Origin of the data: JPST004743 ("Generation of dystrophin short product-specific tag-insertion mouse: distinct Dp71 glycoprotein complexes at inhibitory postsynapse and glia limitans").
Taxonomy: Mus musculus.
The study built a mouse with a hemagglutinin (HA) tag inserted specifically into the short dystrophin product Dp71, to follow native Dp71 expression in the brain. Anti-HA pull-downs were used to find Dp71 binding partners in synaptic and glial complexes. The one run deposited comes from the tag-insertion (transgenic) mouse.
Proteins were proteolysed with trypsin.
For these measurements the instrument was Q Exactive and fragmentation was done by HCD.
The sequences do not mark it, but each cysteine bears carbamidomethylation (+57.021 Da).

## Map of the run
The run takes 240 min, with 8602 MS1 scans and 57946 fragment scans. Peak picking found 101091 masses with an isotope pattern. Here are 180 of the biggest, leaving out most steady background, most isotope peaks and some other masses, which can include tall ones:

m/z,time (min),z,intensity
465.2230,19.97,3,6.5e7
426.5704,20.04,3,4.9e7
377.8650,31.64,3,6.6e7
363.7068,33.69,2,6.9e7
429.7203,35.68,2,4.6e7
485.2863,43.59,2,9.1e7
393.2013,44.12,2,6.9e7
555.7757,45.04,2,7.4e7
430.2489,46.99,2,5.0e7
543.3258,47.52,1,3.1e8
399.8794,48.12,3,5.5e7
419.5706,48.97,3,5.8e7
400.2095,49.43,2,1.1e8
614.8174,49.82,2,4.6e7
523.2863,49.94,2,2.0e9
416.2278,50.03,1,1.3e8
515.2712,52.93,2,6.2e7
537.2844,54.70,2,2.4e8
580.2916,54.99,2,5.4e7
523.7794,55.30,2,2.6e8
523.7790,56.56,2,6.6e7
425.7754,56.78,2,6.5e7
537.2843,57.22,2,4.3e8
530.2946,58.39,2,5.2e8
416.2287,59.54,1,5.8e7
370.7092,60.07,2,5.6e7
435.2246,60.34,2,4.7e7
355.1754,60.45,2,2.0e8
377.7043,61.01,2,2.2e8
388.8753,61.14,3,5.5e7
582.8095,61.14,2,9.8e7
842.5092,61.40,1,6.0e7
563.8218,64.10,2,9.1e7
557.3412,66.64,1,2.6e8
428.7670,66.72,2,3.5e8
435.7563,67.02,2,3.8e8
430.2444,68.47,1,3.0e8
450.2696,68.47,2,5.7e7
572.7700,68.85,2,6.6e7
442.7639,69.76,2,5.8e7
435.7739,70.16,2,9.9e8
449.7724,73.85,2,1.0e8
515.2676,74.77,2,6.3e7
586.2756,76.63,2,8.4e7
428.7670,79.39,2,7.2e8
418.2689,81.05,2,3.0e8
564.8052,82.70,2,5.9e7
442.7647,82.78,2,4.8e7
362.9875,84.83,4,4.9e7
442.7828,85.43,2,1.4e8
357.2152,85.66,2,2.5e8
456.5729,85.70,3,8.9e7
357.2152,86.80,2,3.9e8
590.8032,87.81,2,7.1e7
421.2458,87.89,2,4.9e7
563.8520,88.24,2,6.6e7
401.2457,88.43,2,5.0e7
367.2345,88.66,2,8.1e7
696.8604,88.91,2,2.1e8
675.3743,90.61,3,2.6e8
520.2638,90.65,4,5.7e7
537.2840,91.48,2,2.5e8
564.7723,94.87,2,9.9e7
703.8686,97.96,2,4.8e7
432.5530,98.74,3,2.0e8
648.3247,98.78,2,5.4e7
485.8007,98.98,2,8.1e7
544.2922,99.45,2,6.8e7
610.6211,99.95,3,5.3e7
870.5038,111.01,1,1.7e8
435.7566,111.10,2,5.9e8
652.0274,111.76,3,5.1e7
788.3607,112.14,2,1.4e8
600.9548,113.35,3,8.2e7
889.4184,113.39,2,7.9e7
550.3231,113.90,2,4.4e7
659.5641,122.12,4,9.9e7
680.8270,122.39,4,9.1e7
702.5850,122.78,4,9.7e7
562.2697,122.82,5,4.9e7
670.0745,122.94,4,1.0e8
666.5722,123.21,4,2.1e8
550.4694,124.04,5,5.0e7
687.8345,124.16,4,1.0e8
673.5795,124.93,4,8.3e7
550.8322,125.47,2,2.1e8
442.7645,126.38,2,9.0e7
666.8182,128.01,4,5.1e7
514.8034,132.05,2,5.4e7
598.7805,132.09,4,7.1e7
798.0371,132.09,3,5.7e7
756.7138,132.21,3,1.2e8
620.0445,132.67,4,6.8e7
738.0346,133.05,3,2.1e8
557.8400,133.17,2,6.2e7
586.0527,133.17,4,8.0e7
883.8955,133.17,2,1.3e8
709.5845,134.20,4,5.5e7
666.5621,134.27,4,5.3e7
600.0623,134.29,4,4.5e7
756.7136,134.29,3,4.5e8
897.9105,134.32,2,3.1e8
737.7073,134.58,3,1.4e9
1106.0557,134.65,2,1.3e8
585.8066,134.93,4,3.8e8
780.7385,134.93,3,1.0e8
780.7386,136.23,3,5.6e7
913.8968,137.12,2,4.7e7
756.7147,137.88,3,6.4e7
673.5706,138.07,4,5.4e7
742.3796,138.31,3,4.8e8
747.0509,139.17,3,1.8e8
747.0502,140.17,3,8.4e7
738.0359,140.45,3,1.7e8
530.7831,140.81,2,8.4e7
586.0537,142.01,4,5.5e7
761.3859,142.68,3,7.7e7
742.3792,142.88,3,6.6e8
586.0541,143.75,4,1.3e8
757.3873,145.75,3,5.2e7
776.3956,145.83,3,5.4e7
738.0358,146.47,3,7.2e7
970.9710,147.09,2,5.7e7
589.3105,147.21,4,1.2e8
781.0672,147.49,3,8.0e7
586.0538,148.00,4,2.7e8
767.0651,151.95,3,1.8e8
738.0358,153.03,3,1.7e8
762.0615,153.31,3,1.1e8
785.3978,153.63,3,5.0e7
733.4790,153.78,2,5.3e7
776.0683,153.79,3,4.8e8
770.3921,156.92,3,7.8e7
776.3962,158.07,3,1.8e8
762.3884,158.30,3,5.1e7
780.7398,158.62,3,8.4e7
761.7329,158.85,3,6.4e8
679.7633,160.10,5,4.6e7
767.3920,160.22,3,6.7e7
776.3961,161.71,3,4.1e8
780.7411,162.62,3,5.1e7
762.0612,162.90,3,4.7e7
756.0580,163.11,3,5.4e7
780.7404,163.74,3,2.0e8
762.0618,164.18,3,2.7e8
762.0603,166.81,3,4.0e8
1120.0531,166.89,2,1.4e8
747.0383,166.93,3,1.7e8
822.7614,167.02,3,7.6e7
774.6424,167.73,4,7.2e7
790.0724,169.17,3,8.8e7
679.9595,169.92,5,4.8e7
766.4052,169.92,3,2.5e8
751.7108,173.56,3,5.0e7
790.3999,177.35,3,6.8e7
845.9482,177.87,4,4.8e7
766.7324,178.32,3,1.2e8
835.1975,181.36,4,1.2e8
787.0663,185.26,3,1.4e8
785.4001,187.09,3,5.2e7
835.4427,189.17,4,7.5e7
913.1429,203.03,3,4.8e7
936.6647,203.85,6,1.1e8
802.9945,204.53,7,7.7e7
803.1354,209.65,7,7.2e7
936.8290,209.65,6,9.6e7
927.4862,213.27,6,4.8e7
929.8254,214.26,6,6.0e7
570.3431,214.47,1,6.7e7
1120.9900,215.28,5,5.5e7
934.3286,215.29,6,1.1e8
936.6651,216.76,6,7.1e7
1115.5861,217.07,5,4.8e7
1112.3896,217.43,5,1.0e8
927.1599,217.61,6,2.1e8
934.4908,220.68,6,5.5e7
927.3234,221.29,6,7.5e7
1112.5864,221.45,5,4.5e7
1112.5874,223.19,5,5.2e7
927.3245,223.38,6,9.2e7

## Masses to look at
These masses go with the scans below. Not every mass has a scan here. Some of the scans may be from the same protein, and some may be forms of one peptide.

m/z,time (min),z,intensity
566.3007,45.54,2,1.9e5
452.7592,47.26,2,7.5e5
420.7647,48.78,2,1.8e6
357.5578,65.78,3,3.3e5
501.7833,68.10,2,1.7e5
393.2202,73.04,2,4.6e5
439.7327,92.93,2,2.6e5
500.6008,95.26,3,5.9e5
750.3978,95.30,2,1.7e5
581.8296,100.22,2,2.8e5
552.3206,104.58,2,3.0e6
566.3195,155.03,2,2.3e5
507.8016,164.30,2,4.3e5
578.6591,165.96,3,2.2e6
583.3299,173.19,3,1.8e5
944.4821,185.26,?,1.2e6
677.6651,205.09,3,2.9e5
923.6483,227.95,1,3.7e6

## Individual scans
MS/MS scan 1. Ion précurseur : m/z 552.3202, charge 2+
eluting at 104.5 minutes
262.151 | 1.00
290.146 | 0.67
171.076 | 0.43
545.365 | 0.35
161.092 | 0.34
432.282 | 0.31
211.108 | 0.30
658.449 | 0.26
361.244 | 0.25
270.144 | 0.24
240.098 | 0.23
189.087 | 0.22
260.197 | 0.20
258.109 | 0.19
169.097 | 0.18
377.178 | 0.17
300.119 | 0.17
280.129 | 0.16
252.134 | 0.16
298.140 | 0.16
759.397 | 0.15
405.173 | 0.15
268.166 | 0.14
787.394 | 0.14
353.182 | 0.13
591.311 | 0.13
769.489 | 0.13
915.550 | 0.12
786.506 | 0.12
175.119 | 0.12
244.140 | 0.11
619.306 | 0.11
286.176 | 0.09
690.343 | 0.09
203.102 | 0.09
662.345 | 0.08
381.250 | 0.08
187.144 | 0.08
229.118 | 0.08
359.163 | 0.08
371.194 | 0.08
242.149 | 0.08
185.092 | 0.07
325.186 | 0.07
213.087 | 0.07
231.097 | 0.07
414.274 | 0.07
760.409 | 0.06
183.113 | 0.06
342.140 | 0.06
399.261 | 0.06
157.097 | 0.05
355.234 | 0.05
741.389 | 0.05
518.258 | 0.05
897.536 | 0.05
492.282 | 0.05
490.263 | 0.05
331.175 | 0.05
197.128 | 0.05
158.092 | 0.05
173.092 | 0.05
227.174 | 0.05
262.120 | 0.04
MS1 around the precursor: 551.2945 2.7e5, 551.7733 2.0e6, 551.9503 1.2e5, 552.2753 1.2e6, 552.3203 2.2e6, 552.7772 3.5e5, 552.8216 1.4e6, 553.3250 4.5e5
Putative IDs:
1. STEQILATLK (prob. 99%)
Peak annotations:
y2	260.197
y3	361.244
y4	432.282
y5	545.365
y6	658.449
y7	786.506
y8	915.550
b2	189.087
y4-H2O	414.274
y8-H2O	897.536
b2-H2O	171.076
b3-H2O	300.119
a2	161.092
internal-LAT-H2O	268.166
internal-LAT	286.176
internal-EQI-H2O	353.182
internal-QIL	355.234
internal-EQI	371.194
internal-ILAT	399.261

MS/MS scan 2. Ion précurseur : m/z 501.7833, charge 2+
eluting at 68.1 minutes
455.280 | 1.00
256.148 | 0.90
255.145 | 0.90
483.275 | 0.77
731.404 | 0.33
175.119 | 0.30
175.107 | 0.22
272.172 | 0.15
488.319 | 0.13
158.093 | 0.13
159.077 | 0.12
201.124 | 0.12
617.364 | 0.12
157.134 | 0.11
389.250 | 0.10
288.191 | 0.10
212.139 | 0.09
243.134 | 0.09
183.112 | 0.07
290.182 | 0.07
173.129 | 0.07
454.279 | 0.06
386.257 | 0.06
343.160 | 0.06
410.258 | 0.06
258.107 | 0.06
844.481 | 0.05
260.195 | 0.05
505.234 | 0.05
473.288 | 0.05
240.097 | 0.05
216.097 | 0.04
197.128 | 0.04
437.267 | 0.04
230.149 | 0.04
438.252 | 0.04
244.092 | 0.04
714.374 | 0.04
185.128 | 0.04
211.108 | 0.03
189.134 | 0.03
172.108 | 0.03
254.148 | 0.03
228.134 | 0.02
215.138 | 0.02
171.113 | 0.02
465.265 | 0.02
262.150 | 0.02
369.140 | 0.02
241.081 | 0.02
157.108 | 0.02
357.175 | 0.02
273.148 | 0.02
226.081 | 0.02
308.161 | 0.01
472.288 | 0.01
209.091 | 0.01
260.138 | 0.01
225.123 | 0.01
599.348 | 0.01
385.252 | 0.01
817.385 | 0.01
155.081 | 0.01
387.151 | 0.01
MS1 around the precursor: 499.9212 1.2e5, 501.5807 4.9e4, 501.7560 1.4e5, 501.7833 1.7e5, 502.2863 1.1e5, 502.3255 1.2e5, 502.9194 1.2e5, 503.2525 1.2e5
Putative IDs:
1. SAINEVVTR[Methyl] (prob. 90%)
Peak annotations:
y1	189.134
y2	290.182
y3	389.250
y4	488.319
y5	617.364
y6	731.404
y7	844.481
b2	159.077
y1-NH3	172.108
y2-H2O	272.172
y5-H2O	599.348
y6-NH3	714.374
b3-H2O	254.148

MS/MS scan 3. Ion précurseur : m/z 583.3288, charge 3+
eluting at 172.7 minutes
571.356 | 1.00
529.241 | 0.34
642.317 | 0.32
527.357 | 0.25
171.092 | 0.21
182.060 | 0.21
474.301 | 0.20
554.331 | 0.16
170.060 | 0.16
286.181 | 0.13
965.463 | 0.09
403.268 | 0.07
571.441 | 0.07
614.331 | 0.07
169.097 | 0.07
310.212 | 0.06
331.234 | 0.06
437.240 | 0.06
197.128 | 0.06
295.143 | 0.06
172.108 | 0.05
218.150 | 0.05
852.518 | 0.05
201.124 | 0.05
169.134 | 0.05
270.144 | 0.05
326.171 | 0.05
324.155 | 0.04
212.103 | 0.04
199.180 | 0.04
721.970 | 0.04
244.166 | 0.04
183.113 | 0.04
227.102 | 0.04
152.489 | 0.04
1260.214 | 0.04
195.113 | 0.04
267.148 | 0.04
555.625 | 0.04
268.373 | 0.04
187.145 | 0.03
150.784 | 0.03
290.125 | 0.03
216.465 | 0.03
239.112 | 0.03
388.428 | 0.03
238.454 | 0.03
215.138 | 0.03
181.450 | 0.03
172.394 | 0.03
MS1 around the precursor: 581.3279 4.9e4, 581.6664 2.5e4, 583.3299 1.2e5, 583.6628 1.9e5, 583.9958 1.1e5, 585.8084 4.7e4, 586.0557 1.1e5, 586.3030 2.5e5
Putative IDs:
1. DYLHLPPEIVPATLR[Methyl] (prob. 40%)
2. another sequence or form (prob. 60%)
Peak annotations:
y3	403.268
y4	474.301
y5	571.356
y5^2	286.181
b4	529.241
b5	642.317
b8	965.463
y1-NH3	172.108
y5-NH3	554.331
a5	614.331
internal-PA	169.097
internal-VP-CO	169.134
internal-TL-CO	187.145
internal-PP	195.113
internal-VP	197.128
internal-TL	215.138
internal-PE	227.102
internal-PAT	270.144
internal-IVP	310.212
internal-PPE	324.155
internal-LPPE	437.240

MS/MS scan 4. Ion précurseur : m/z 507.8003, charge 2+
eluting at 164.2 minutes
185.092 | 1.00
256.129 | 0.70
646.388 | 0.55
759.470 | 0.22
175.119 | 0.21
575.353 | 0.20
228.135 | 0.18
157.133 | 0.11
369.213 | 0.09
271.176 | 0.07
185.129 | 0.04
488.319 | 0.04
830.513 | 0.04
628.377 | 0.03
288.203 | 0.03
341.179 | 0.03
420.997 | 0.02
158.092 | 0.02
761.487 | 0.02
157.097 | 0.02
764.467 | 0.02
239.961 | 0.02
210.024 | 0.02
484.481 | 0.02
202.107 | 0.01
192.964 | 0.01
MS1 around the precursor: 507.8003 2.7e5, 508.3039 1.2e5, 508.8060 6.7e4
Putative IDs:
1. [Acetyl]-AAAIASSLIR (prob. 99%)
Peak annotations:
y1	175.119
y2	288.203
y4	488.319
y5	575.353
y6	646.388
y7	759.470
y8	830.513
b2	185.092
b3	256.129
b4	369.213
y1-NH3	158.092
y2-NH3	271.176
y6-H2O	628.377
a2	157.097
a3	228.135
internal-AI-CO	157.133
internal-AI	185.129

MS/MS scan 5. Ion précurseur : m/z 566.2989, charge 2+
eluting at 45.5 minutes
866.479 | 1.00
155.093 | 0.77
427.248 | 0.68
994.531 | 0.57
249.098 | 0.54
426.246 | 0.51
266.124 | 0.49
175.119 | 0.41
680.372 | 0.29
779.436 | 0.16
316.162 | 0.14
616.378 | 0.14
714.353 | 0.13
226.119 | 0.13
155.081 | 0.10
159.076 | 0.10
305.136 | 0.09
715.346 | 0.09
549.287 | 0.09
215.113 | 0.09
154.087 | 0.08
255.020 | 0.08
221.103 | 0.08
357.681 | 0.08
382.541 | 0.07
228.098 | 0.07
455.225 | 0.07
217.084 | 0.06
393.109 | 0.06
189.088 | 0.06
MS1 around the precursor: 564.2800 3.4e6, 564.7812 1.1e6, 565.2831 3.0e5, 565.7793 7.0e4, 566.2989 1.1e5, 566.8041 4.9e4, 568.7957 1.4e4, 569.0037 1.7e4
Putative IDs: unknown

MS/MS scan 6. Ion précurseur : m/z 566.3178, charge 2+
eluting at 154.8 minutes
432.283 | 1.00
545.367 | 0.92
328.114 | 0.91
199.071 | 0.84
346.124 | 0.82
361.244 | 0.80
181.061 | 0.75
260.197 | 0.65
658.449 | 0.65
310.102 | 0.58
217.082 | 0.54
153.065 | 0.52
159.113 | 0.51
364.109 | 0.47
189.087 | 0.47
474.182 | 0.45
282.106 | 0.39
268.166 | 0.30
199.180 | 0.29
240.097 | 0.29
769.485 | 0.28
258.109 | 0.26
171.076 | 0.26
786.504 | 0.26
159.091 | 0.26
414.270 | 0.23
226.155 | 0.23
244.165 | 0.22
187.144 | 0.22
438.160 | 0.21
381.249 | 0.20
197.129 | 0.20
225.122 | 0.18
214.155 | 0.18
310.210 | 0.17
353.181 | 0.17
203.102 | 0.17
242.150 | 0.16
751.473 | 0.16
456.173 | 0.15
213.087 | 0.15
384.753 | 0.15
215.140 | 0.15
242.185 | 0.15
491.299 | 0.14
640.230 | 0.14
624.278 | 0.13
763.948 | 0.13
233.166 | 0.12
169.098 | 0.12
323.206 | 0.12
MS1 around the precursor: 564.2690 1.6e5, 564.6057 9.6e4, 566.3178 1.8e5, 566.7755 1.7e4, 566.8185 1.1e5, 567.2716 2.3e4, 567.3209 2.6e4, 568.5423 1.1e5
Relative to scan 1, the neutral mass is about 28.00 Da heavier. Shared peaks include scan 1's y2, y3, y4, y5, y6 and y7. Moved by the same mass: that scan's b2 to 217.082.
Putative IDs:
1. [Formyl]-STEQILATLK (prob. 90%)
Peak annotations:
y2	260.197
y3	361.244
y4	432.283
y5	545.367
y6	658.449
y7	786.504
b2	217.082
b3	346.124
b4	474.182
y2-H2O	242.185
y4-H2O	414.270
y7-NH3	769.485
y7-H2O^2	384.753
b2-H2O	199.071
b3-H2O	328.114
b4-H2O	456.173
a2	189.087
internal-TL-CO	187.144
internal-TL-H2O	197.129
internal-QI-CO	214.155
internal-TL	215.140
internal-EQ-H2O	240.097
internal-QI	242.150
internal-EQ	258.109

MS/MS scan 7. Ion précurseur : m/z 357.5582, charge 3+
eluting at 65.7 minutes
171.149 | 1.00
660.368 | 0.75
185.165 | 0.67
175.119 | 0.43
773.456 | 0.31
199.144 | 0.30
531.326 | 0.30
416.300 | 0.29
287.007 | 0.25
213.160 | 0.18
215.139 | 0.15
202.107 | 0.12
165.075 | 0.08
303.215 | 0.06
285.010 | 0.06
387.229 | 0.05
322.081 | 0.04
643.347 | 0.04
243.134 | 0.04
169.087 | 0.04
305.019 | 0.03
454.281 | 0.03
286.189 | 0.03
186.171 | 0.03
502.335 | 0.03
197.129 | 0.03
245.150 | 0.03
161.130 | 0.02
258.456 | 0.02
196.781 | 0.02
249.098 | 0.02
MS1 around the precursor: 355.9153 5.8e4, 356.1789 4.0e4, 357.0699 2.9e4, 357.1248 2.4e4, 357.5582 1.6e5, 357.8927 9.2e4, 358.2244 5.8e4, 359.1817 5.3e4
Putative IDs:
1. VVVIEDIKR (prob. 99%)
Peak annotations:
y1	175.119
y2	303.215
y3	416.300
y4	531.326
y5	660.368
y6	773.456
y6^2	387.229
b2	199.144
y2-NH3	286.189
y5-NH3	643.347
a2	171.149
internal-VI-CO	185.165
internal-VI	213.160
internal-IE-CO	215.139
internal-IE	243.134

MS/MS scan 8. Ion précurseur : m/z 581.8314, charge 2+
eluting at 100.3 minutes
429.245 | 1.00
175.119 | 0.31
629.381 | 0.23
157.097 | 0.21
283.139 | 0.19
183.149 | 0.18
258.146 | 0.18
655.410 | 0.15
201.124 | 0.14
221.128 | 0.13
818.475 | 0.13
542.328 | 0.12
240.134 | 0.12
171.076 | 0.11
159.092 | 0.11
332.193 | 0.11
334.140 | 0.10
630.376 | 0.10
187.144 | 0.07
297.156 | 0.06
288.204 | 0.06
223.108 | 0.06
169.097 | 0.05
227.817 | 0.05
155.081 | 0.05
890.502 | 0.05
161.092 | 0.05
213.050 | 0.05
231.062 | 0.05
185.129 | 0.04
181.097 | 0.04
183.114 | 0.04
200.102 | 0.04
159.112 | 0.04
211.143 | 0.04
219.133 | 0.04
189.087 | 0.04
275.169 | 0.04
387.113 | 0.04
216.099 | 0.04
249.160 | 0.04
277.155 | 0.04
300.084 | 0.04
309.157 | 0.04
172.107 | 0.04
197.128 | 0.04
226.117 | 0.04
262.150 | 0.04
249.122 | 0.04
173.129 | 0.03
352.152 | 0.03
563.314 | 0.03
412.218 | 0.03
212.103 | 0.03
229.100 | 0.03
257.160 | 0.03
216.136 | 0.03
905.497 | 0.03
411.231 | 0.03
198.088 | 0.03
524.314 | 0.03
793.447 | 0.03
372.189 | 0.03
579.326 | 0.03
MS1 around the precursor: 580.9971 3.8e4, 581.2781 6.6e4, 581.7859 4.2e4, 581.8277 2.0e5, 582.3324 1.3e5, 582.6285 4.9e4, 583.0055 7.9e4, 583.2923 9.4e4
Putative IDs:
1. GVTSYLLPGQK (prob. 99%)
Peak annotations:
y2	275.169
y3	332.193
y4	429.245
y5	542.328
y6	655.410
y7	818.475
y8	905.497
b2	157.097
b3	258.146
y2-H2O	257.160
y4-H2O	411.231
y4-NH3	412.218
b3-H2O	240.134
internal-PGQ	283.139
internal-TSY-H2O	334.140
internal-TSY	352.152

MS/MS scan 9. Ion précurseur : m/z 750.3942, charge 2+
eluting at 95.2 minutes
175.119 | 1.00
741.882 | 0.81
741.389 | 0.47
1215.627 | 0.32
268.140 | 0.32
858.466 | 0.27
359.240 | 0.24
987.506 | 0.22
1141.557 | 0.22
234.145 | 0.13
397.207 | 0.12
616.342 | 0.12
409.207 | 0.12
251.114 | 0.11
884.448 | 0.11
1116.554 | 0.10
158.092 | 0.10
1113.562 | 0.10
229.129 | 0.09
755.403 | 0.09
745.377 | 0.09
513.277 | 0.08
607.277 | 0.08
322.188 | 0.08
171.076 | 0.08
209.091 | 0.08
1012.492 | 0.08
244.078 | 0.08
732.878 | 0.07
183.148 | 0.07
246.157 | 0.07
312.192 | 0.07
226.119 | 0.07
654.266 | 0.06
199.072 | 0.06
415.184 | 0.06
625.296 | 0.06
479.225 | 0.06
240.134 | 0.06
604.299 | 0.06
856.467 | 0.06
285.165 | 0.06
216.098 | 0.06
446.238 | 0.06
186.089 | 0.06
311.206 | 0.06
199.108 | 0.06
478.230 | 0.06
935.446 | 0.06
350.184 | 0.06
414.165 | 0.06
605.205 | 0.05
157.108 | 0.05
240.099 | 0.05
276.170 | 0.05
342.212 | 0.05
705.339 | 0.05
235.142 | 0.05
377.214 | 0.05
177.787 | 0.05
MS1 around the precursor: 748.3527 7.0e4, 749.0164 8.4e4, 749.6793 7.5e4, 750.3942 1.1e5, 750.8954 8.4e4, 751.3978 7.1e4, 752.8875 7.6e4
Putative IDs:
1. QRVEELEQELAR (prob. 99%)
Peak annotations:
y1	175.119
y2	246.157
y3	359.240
y5	616.342
y6	745.377
y7	858.466
y8	987.506
y9	1116.554
y10	1215.627
b2	285.165
b4	513.277
b6	755.403
b7	884.448
b8	1012.492
b9	1141.557
y1-H2O	157.108
y1-NH3	158.092
y2-NH3	229.129
y3-NH3	342.212
b2-NH3	268.140
b5-NH3	625.296
precursor-H2O^2	741.389
precursor-NH3^2	741.882

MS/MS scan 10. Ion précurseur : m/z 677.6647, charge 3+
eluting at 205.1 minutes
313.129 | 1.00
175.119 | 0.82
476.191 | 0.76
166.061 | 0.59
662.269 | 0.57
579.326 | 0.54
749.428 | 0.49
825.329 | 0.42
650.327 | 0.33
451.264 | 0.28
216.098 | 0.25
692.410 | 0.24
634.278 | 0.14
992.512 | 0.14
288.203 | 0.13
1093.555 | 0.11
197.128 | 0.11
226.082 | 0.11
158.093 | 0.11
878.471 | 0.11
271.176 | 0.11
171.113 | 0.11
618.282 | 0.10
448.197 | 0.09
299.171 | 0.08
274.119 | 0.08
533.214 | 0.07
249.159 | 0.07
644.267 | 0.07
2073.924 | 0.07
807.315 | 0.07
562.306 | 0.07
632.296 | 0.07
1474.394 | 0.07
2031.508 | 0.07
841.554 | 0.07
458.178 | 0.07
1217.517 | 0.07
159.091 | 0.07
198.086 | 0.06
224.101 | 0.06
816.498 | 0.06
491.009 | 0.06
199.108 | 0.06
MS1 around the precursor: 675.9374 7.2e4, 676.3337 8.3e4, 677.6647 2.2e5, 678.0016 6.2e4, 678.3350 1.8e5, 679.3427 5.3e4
Putative IDs:
1. [Formyl]-HFYWYLTNEGIQYLR (prob. 90%)
Peak annotations:
y1	175.119
y2	288.203
y3	451.264
y4	579.326
y5	692.410
y6	749.428
y7	878.471
y8	992.512
y9	1093.555
b1	166.061
b2	313.129
b3	476.191
b4	662.269
b5	825.329
y1-NH3	158.093
y2-NH3	271.176
b3-H2O	458.178
b4-H2O	644.267
b5-H2O	807.315
a3	448.197
a4	634.278
internal-GI	171.113
internal-TN-H2O	198.086
internal-TN	216.098
internal-GIQ	299.171
Imm-W	159.091

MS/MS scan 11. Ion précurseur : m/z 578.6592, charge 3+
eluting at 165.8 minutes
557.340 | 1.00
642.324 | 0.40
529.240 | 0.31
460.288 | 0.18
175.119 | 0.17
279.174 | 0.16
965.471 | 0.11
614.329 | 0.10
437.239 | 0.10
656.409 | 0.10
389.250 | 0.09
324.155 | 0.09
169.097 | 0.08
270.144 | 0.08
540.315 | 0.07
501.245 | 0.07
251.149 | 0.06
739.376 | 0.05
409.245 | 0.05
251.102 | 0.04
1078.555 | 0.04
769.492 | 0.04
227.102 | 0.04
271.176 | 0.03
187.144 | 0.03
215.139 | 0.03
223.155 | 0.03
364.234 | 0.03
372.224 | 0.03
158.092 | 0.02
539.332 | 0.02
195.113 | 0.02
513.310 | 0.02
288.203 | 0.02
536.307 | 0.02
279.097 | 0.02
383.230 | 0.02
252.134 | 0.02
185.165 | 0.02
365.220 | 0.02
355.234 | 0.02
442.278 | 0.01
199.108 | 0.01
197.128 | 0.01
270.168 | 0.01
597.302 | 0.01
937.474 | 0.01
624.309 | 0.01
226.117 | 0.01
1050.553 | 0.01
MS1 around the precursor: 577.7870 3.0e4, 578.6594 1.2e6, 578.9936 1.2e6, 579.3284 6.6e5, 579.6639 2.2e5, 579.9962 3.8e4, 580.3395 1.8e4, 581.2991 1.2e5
Putative IDs:
1. DYLHLPPEIVPATLR (prob. 99%)
Peak annotations:
y1	175.119
y2	288.203
y3	389.250
y4	460.288
y5	557.340
y5^2	279.174
y6	656.409
y7	769.492
b2	279.097
b4	529.240
b5	642.324
b6	739.376
b8	965.471
b9	1078.555
y1-NH3	158.092
y2-NH3	271.176
y3-NH3	372.224
y4-H2O	442.278
y5-H2O	539.332
y5-NH3	540.315
y5-H2O^2	270.168
b5-H2O	624.309
a2	251.102
a4	501.245
a5	614.329
a8	937.474
internal-PA	169.097
internal-TL-CO	187.144
internal-PP	195.113
internal-VP	197.128
internal-PE-CO	199.108
internal-TL	215.139
internal-LH-CO	223.155
internal-PE	227.102
internal-LH	251.149
internal-PAT-H2O	252.134
internal-PAT	270.144
internal-PPE	324.155
internal-LHL	364.234
internal-PATL	383.230
internal-LPPE	437.239
internal-PPEIV	536.307

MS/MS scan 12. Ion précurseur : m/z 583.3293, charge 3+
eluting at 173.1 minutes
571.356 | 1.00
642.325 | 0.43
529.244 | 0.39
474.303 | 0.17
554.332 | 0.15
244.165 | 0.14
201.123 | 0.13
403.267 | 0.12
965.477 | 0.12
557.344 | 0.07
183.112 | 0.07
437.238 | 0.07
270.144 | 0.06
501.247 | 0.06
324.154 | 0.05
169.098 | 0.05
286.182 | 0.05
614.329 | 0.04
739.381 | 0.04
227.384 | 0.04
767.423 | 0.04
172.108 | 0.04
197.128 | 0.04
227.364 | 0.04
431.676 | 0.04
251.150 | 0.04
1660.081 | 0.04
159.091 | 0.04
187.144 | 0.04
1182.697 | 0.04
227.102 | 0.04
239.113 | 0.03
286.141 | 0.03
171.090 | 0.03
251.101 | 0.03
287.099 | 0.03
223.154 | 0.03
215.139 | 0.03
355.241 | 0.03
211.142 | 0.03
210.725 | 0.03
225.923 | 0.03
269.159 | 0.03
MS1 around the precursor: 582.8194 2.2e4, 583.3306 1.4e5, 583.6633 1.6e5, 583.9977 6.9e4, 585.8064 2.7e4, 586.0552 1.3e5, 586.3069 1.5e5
Compared with scan 11, this peptide measures about 14.01 Da heavier. The peaks in common include that scan's b4, b5, b6 and b8. Shifted by that mass, divided by the ion's charge: scan 11's y3 to 403.267, y4 to 474.303, y5 to 571.356, y5^2 to 286.182.
Putative IDs:
1. DYLHLPPEIVPATLR[Methyl] (prob. 90%)
Peak annotations:
y3	403.267
y4	474.303
y5	571.356
y5^2	286.182
b4	529.244
b5	642.325
b6	739.381
b8	965.477
y1-NH3	172.108
y5-NH3	554.332
a2	251.101
a4	501.247
a5	614.329
internal-PA	169.098
internal-TL-CO	187.144
internal-VP	197.128
internal-TL	215.139
internal-LH-CO	223.154
internal-PE	227.102
internal-LH	251.150
internal-PAT	270.144
internal-PPE	324.154
internal-LPPE	437.238

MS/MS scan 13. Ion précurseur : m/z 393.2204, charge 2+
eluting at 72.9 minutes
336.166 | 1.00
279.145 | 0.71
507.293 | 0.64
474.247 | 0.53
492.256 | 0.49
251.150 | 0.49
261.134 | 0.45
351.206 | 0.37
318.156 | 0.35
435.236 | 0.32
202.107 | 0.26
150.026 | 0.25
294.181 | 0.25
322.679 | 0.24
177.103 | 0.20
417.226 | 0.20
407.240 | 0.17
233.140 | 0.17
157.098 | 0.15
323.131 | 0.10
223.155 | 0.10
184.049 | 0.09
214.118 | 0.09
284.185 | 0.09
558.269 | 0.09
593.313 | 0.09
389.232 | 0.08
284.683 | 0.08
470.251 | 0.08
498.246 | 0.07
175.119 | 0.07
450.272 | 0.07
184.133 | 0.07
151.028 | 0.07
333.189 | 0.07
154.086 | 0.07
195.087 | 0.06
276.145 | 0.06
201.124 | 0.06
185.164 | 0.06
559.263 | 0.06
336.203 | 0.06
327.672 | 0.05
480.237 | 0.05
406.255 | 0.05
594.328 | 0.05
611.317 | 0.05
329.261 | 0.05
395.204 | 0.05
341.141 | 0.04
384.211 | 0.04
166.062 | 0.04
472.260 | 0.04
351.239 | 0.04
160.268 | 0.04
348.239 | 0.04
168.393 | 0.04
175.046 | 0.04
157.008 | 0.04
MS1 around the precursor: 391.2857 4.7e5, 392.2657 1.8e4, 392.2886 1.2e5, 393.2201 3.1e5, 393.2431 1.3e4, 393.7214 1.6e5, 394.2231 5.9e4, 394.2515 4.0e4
Putative IDs:
1. [Formyl]-IHGVGFK (prob. 90%)
Peak annotations:
y2	294.181
y3	351.206
y4	450.272
y5	507.293
y6^2	322.679
b2	279.145
b3	336.166
b4	435.236
b5	492.256
y3-H2O	333.189
b2-H2O	261.134
b3-H2O	318.156
b4-H2O	417.226
b5-H2O	474.247
a2	251.150
a4	407.240
precursor-H2O^2	384.211
internal-GV	157.098
internal-HG	195.087
internal-GVG	214.118

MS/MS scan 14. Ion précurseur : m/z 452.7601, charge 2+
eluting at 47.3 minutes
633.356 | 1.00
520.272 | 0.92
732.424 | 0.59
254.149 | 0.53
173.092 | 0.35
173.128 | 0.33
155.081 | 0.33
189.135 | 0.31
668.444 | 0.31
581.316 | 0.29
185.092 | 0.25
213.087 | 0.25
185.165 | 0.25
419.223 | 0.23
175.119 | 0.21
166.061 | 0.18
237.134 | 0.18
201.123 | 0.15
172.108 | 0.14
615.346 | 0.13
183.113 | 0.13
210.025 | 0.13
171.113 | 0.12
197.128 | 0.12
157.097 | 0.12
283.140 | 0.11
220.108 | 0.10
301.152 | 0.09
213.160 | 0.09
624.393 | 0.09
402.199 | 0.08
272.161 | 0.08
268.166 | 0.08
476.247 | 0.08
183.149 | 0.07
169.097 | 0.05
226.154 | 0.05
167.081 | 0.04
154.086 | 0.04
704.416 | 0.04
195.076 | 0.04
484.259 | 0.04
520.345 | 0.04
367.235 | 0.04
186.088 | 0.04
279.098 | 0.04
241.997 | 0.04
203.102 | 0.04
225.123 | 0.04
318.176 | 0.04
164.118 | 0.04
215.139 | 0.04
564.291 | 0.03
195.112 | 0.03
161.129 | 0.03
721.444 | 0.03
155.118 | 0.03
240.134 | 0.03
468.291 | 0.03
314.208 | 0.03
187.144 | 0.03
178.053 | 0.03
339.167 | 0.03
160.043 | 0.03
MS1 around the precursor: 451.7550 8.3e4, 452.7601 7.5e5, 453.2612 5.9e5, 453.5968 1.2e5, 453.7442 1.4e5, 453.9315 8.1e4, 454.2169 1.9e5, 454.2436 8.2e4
Putative IDs:
1. ATVLTTE[Methyl]R (prob. 45%)
2. ATVLTTER[Methyl] (prob. 45%)
Positional isomers that this scan does not fully resolve.
Peak annotations for the first candidate:
y1	175.119
y2	318.176
y3	419.223
y4	520.272
y5	633.356
y6	732.424
b2	173.092
b3	272.161
y2-NH3	301.152
y3-NH3	402.199
y5-H2O	615.346
b2-H2O	155.081
b3-H2O	254.149
b4-H2O	367.235
internal-TV-CO	173.128
internal-TV-H2O	183.113
internal-TT-H2O	185.092
internal-VL-CO	185.165
internal-LT-CO	187.144
internal-LT-H2O	197.128
internal-TV	201.123
internal-TT	203.102
internal-VL	213.160
internal-LT	215.139
internal-TVL	314.208

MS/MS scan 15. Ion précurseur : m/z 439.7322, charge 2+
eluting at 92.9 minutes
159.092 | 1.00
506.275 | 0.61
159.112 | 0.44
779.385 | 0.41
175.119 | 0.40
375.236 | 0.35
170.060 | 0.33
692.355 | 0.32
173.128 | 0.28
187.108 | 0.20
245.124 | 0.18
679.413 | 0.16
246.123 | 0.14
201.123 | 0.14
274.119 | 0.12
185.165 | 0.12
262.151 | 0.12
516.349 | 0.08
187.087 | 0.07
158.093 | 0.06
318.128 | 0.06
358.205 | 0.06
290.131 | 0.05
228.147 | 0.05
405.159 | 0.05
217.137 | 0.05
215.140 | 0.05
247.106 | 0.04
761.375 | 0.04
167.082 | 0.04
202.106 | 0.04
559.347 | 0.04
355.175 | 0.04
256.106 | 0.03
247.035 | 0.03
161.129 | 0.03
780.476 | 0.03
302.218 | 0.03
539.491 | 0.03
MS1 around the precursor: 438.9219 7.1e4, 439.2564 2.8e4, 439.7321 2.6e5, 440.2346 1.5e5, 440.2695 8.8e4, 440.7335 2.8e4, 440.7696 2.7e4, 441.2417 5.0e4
Putative IDs:
1. VSWMISR (prob. 99%)
Peak annotations:
y1	175.119
y2	262.151
y3	375.236
y4	506.275
y5	692.355
y6	779.385
b2	187.108
y1-NH3	158.093
y2-NH3	245.124
y3-NH3	358.205
y6-H2O	761.375
b3-H2O	355.175
a2	159.112
internal-IS-CO	173.128
internal-IS	201.123
internal-SW-CO	246.123
internal-SW-H2O	256.106
internal-SW	274.119
internal-WM-CO	290.131
internal-WM	318.128
internal-SWM	405.159
Imm-W	159.092

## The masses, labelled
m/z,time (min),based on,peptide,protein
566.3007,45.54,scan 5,unlabelled,-
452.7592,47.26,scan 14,ATVLTTE[Methyl]R (site uncertain),Prpf19
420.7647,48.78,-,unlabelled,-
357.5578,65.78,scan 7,VVVIEDIKR,Tceanc2
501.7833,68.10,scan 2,SAINEVVTR[Methyl],Rpl31
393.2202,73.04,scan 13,[Formyl]-IHGVGFK,Rpl31
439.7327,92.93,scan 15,VSWMISR,Reep3
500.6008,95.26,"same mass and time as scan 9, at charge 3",QRVEELEQELAR,Uba5
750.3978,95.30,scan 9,QRVEELEQELAR,Uba5
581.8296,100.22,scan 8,GVTSYLLPGQK,Fam120b
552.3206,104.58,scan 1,STEQILATLK,Prpf19
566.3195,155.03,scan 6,[Formyl]-STEQILATLK,Prpf19
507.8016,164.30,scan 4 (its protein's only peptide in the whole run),[Acetyl]-AAAIASSLIR,Fgf12 (or a close relative) (rests on one peptide)
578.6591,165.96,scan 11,DYLHLPPEIVPATLR,Rps10
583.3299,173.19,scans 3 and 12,DYLHLPPEIVPATLR[Methyl],Rps10
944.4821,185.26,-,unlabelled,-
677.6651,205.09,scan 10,[Formyl]-HFYWYLTNEGIQYLR,Rps10
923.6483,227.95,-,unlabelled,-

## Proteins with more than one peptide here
- Scans 1, 6 and 14: 2 peptides of Pre-mRNA-processing factor 19 (Prpf19, Q99KP6). These scans cover residues 180-187 and 252-261 of its 504 residues.
- Scans 2 and 13: 2 peptides of Large ribosomal subunit protein eL31 (Rpl31, P62900). These scans cover residues 15-23 and 33-39 of its 125 residues.
- Scans 10, 11 and 12: 2 peptides of Small ribosomal subunit protein eS10 (Rps10, P63325). These scans cover residues 66-95 of its 165 residues. Scan 3 may belong here too.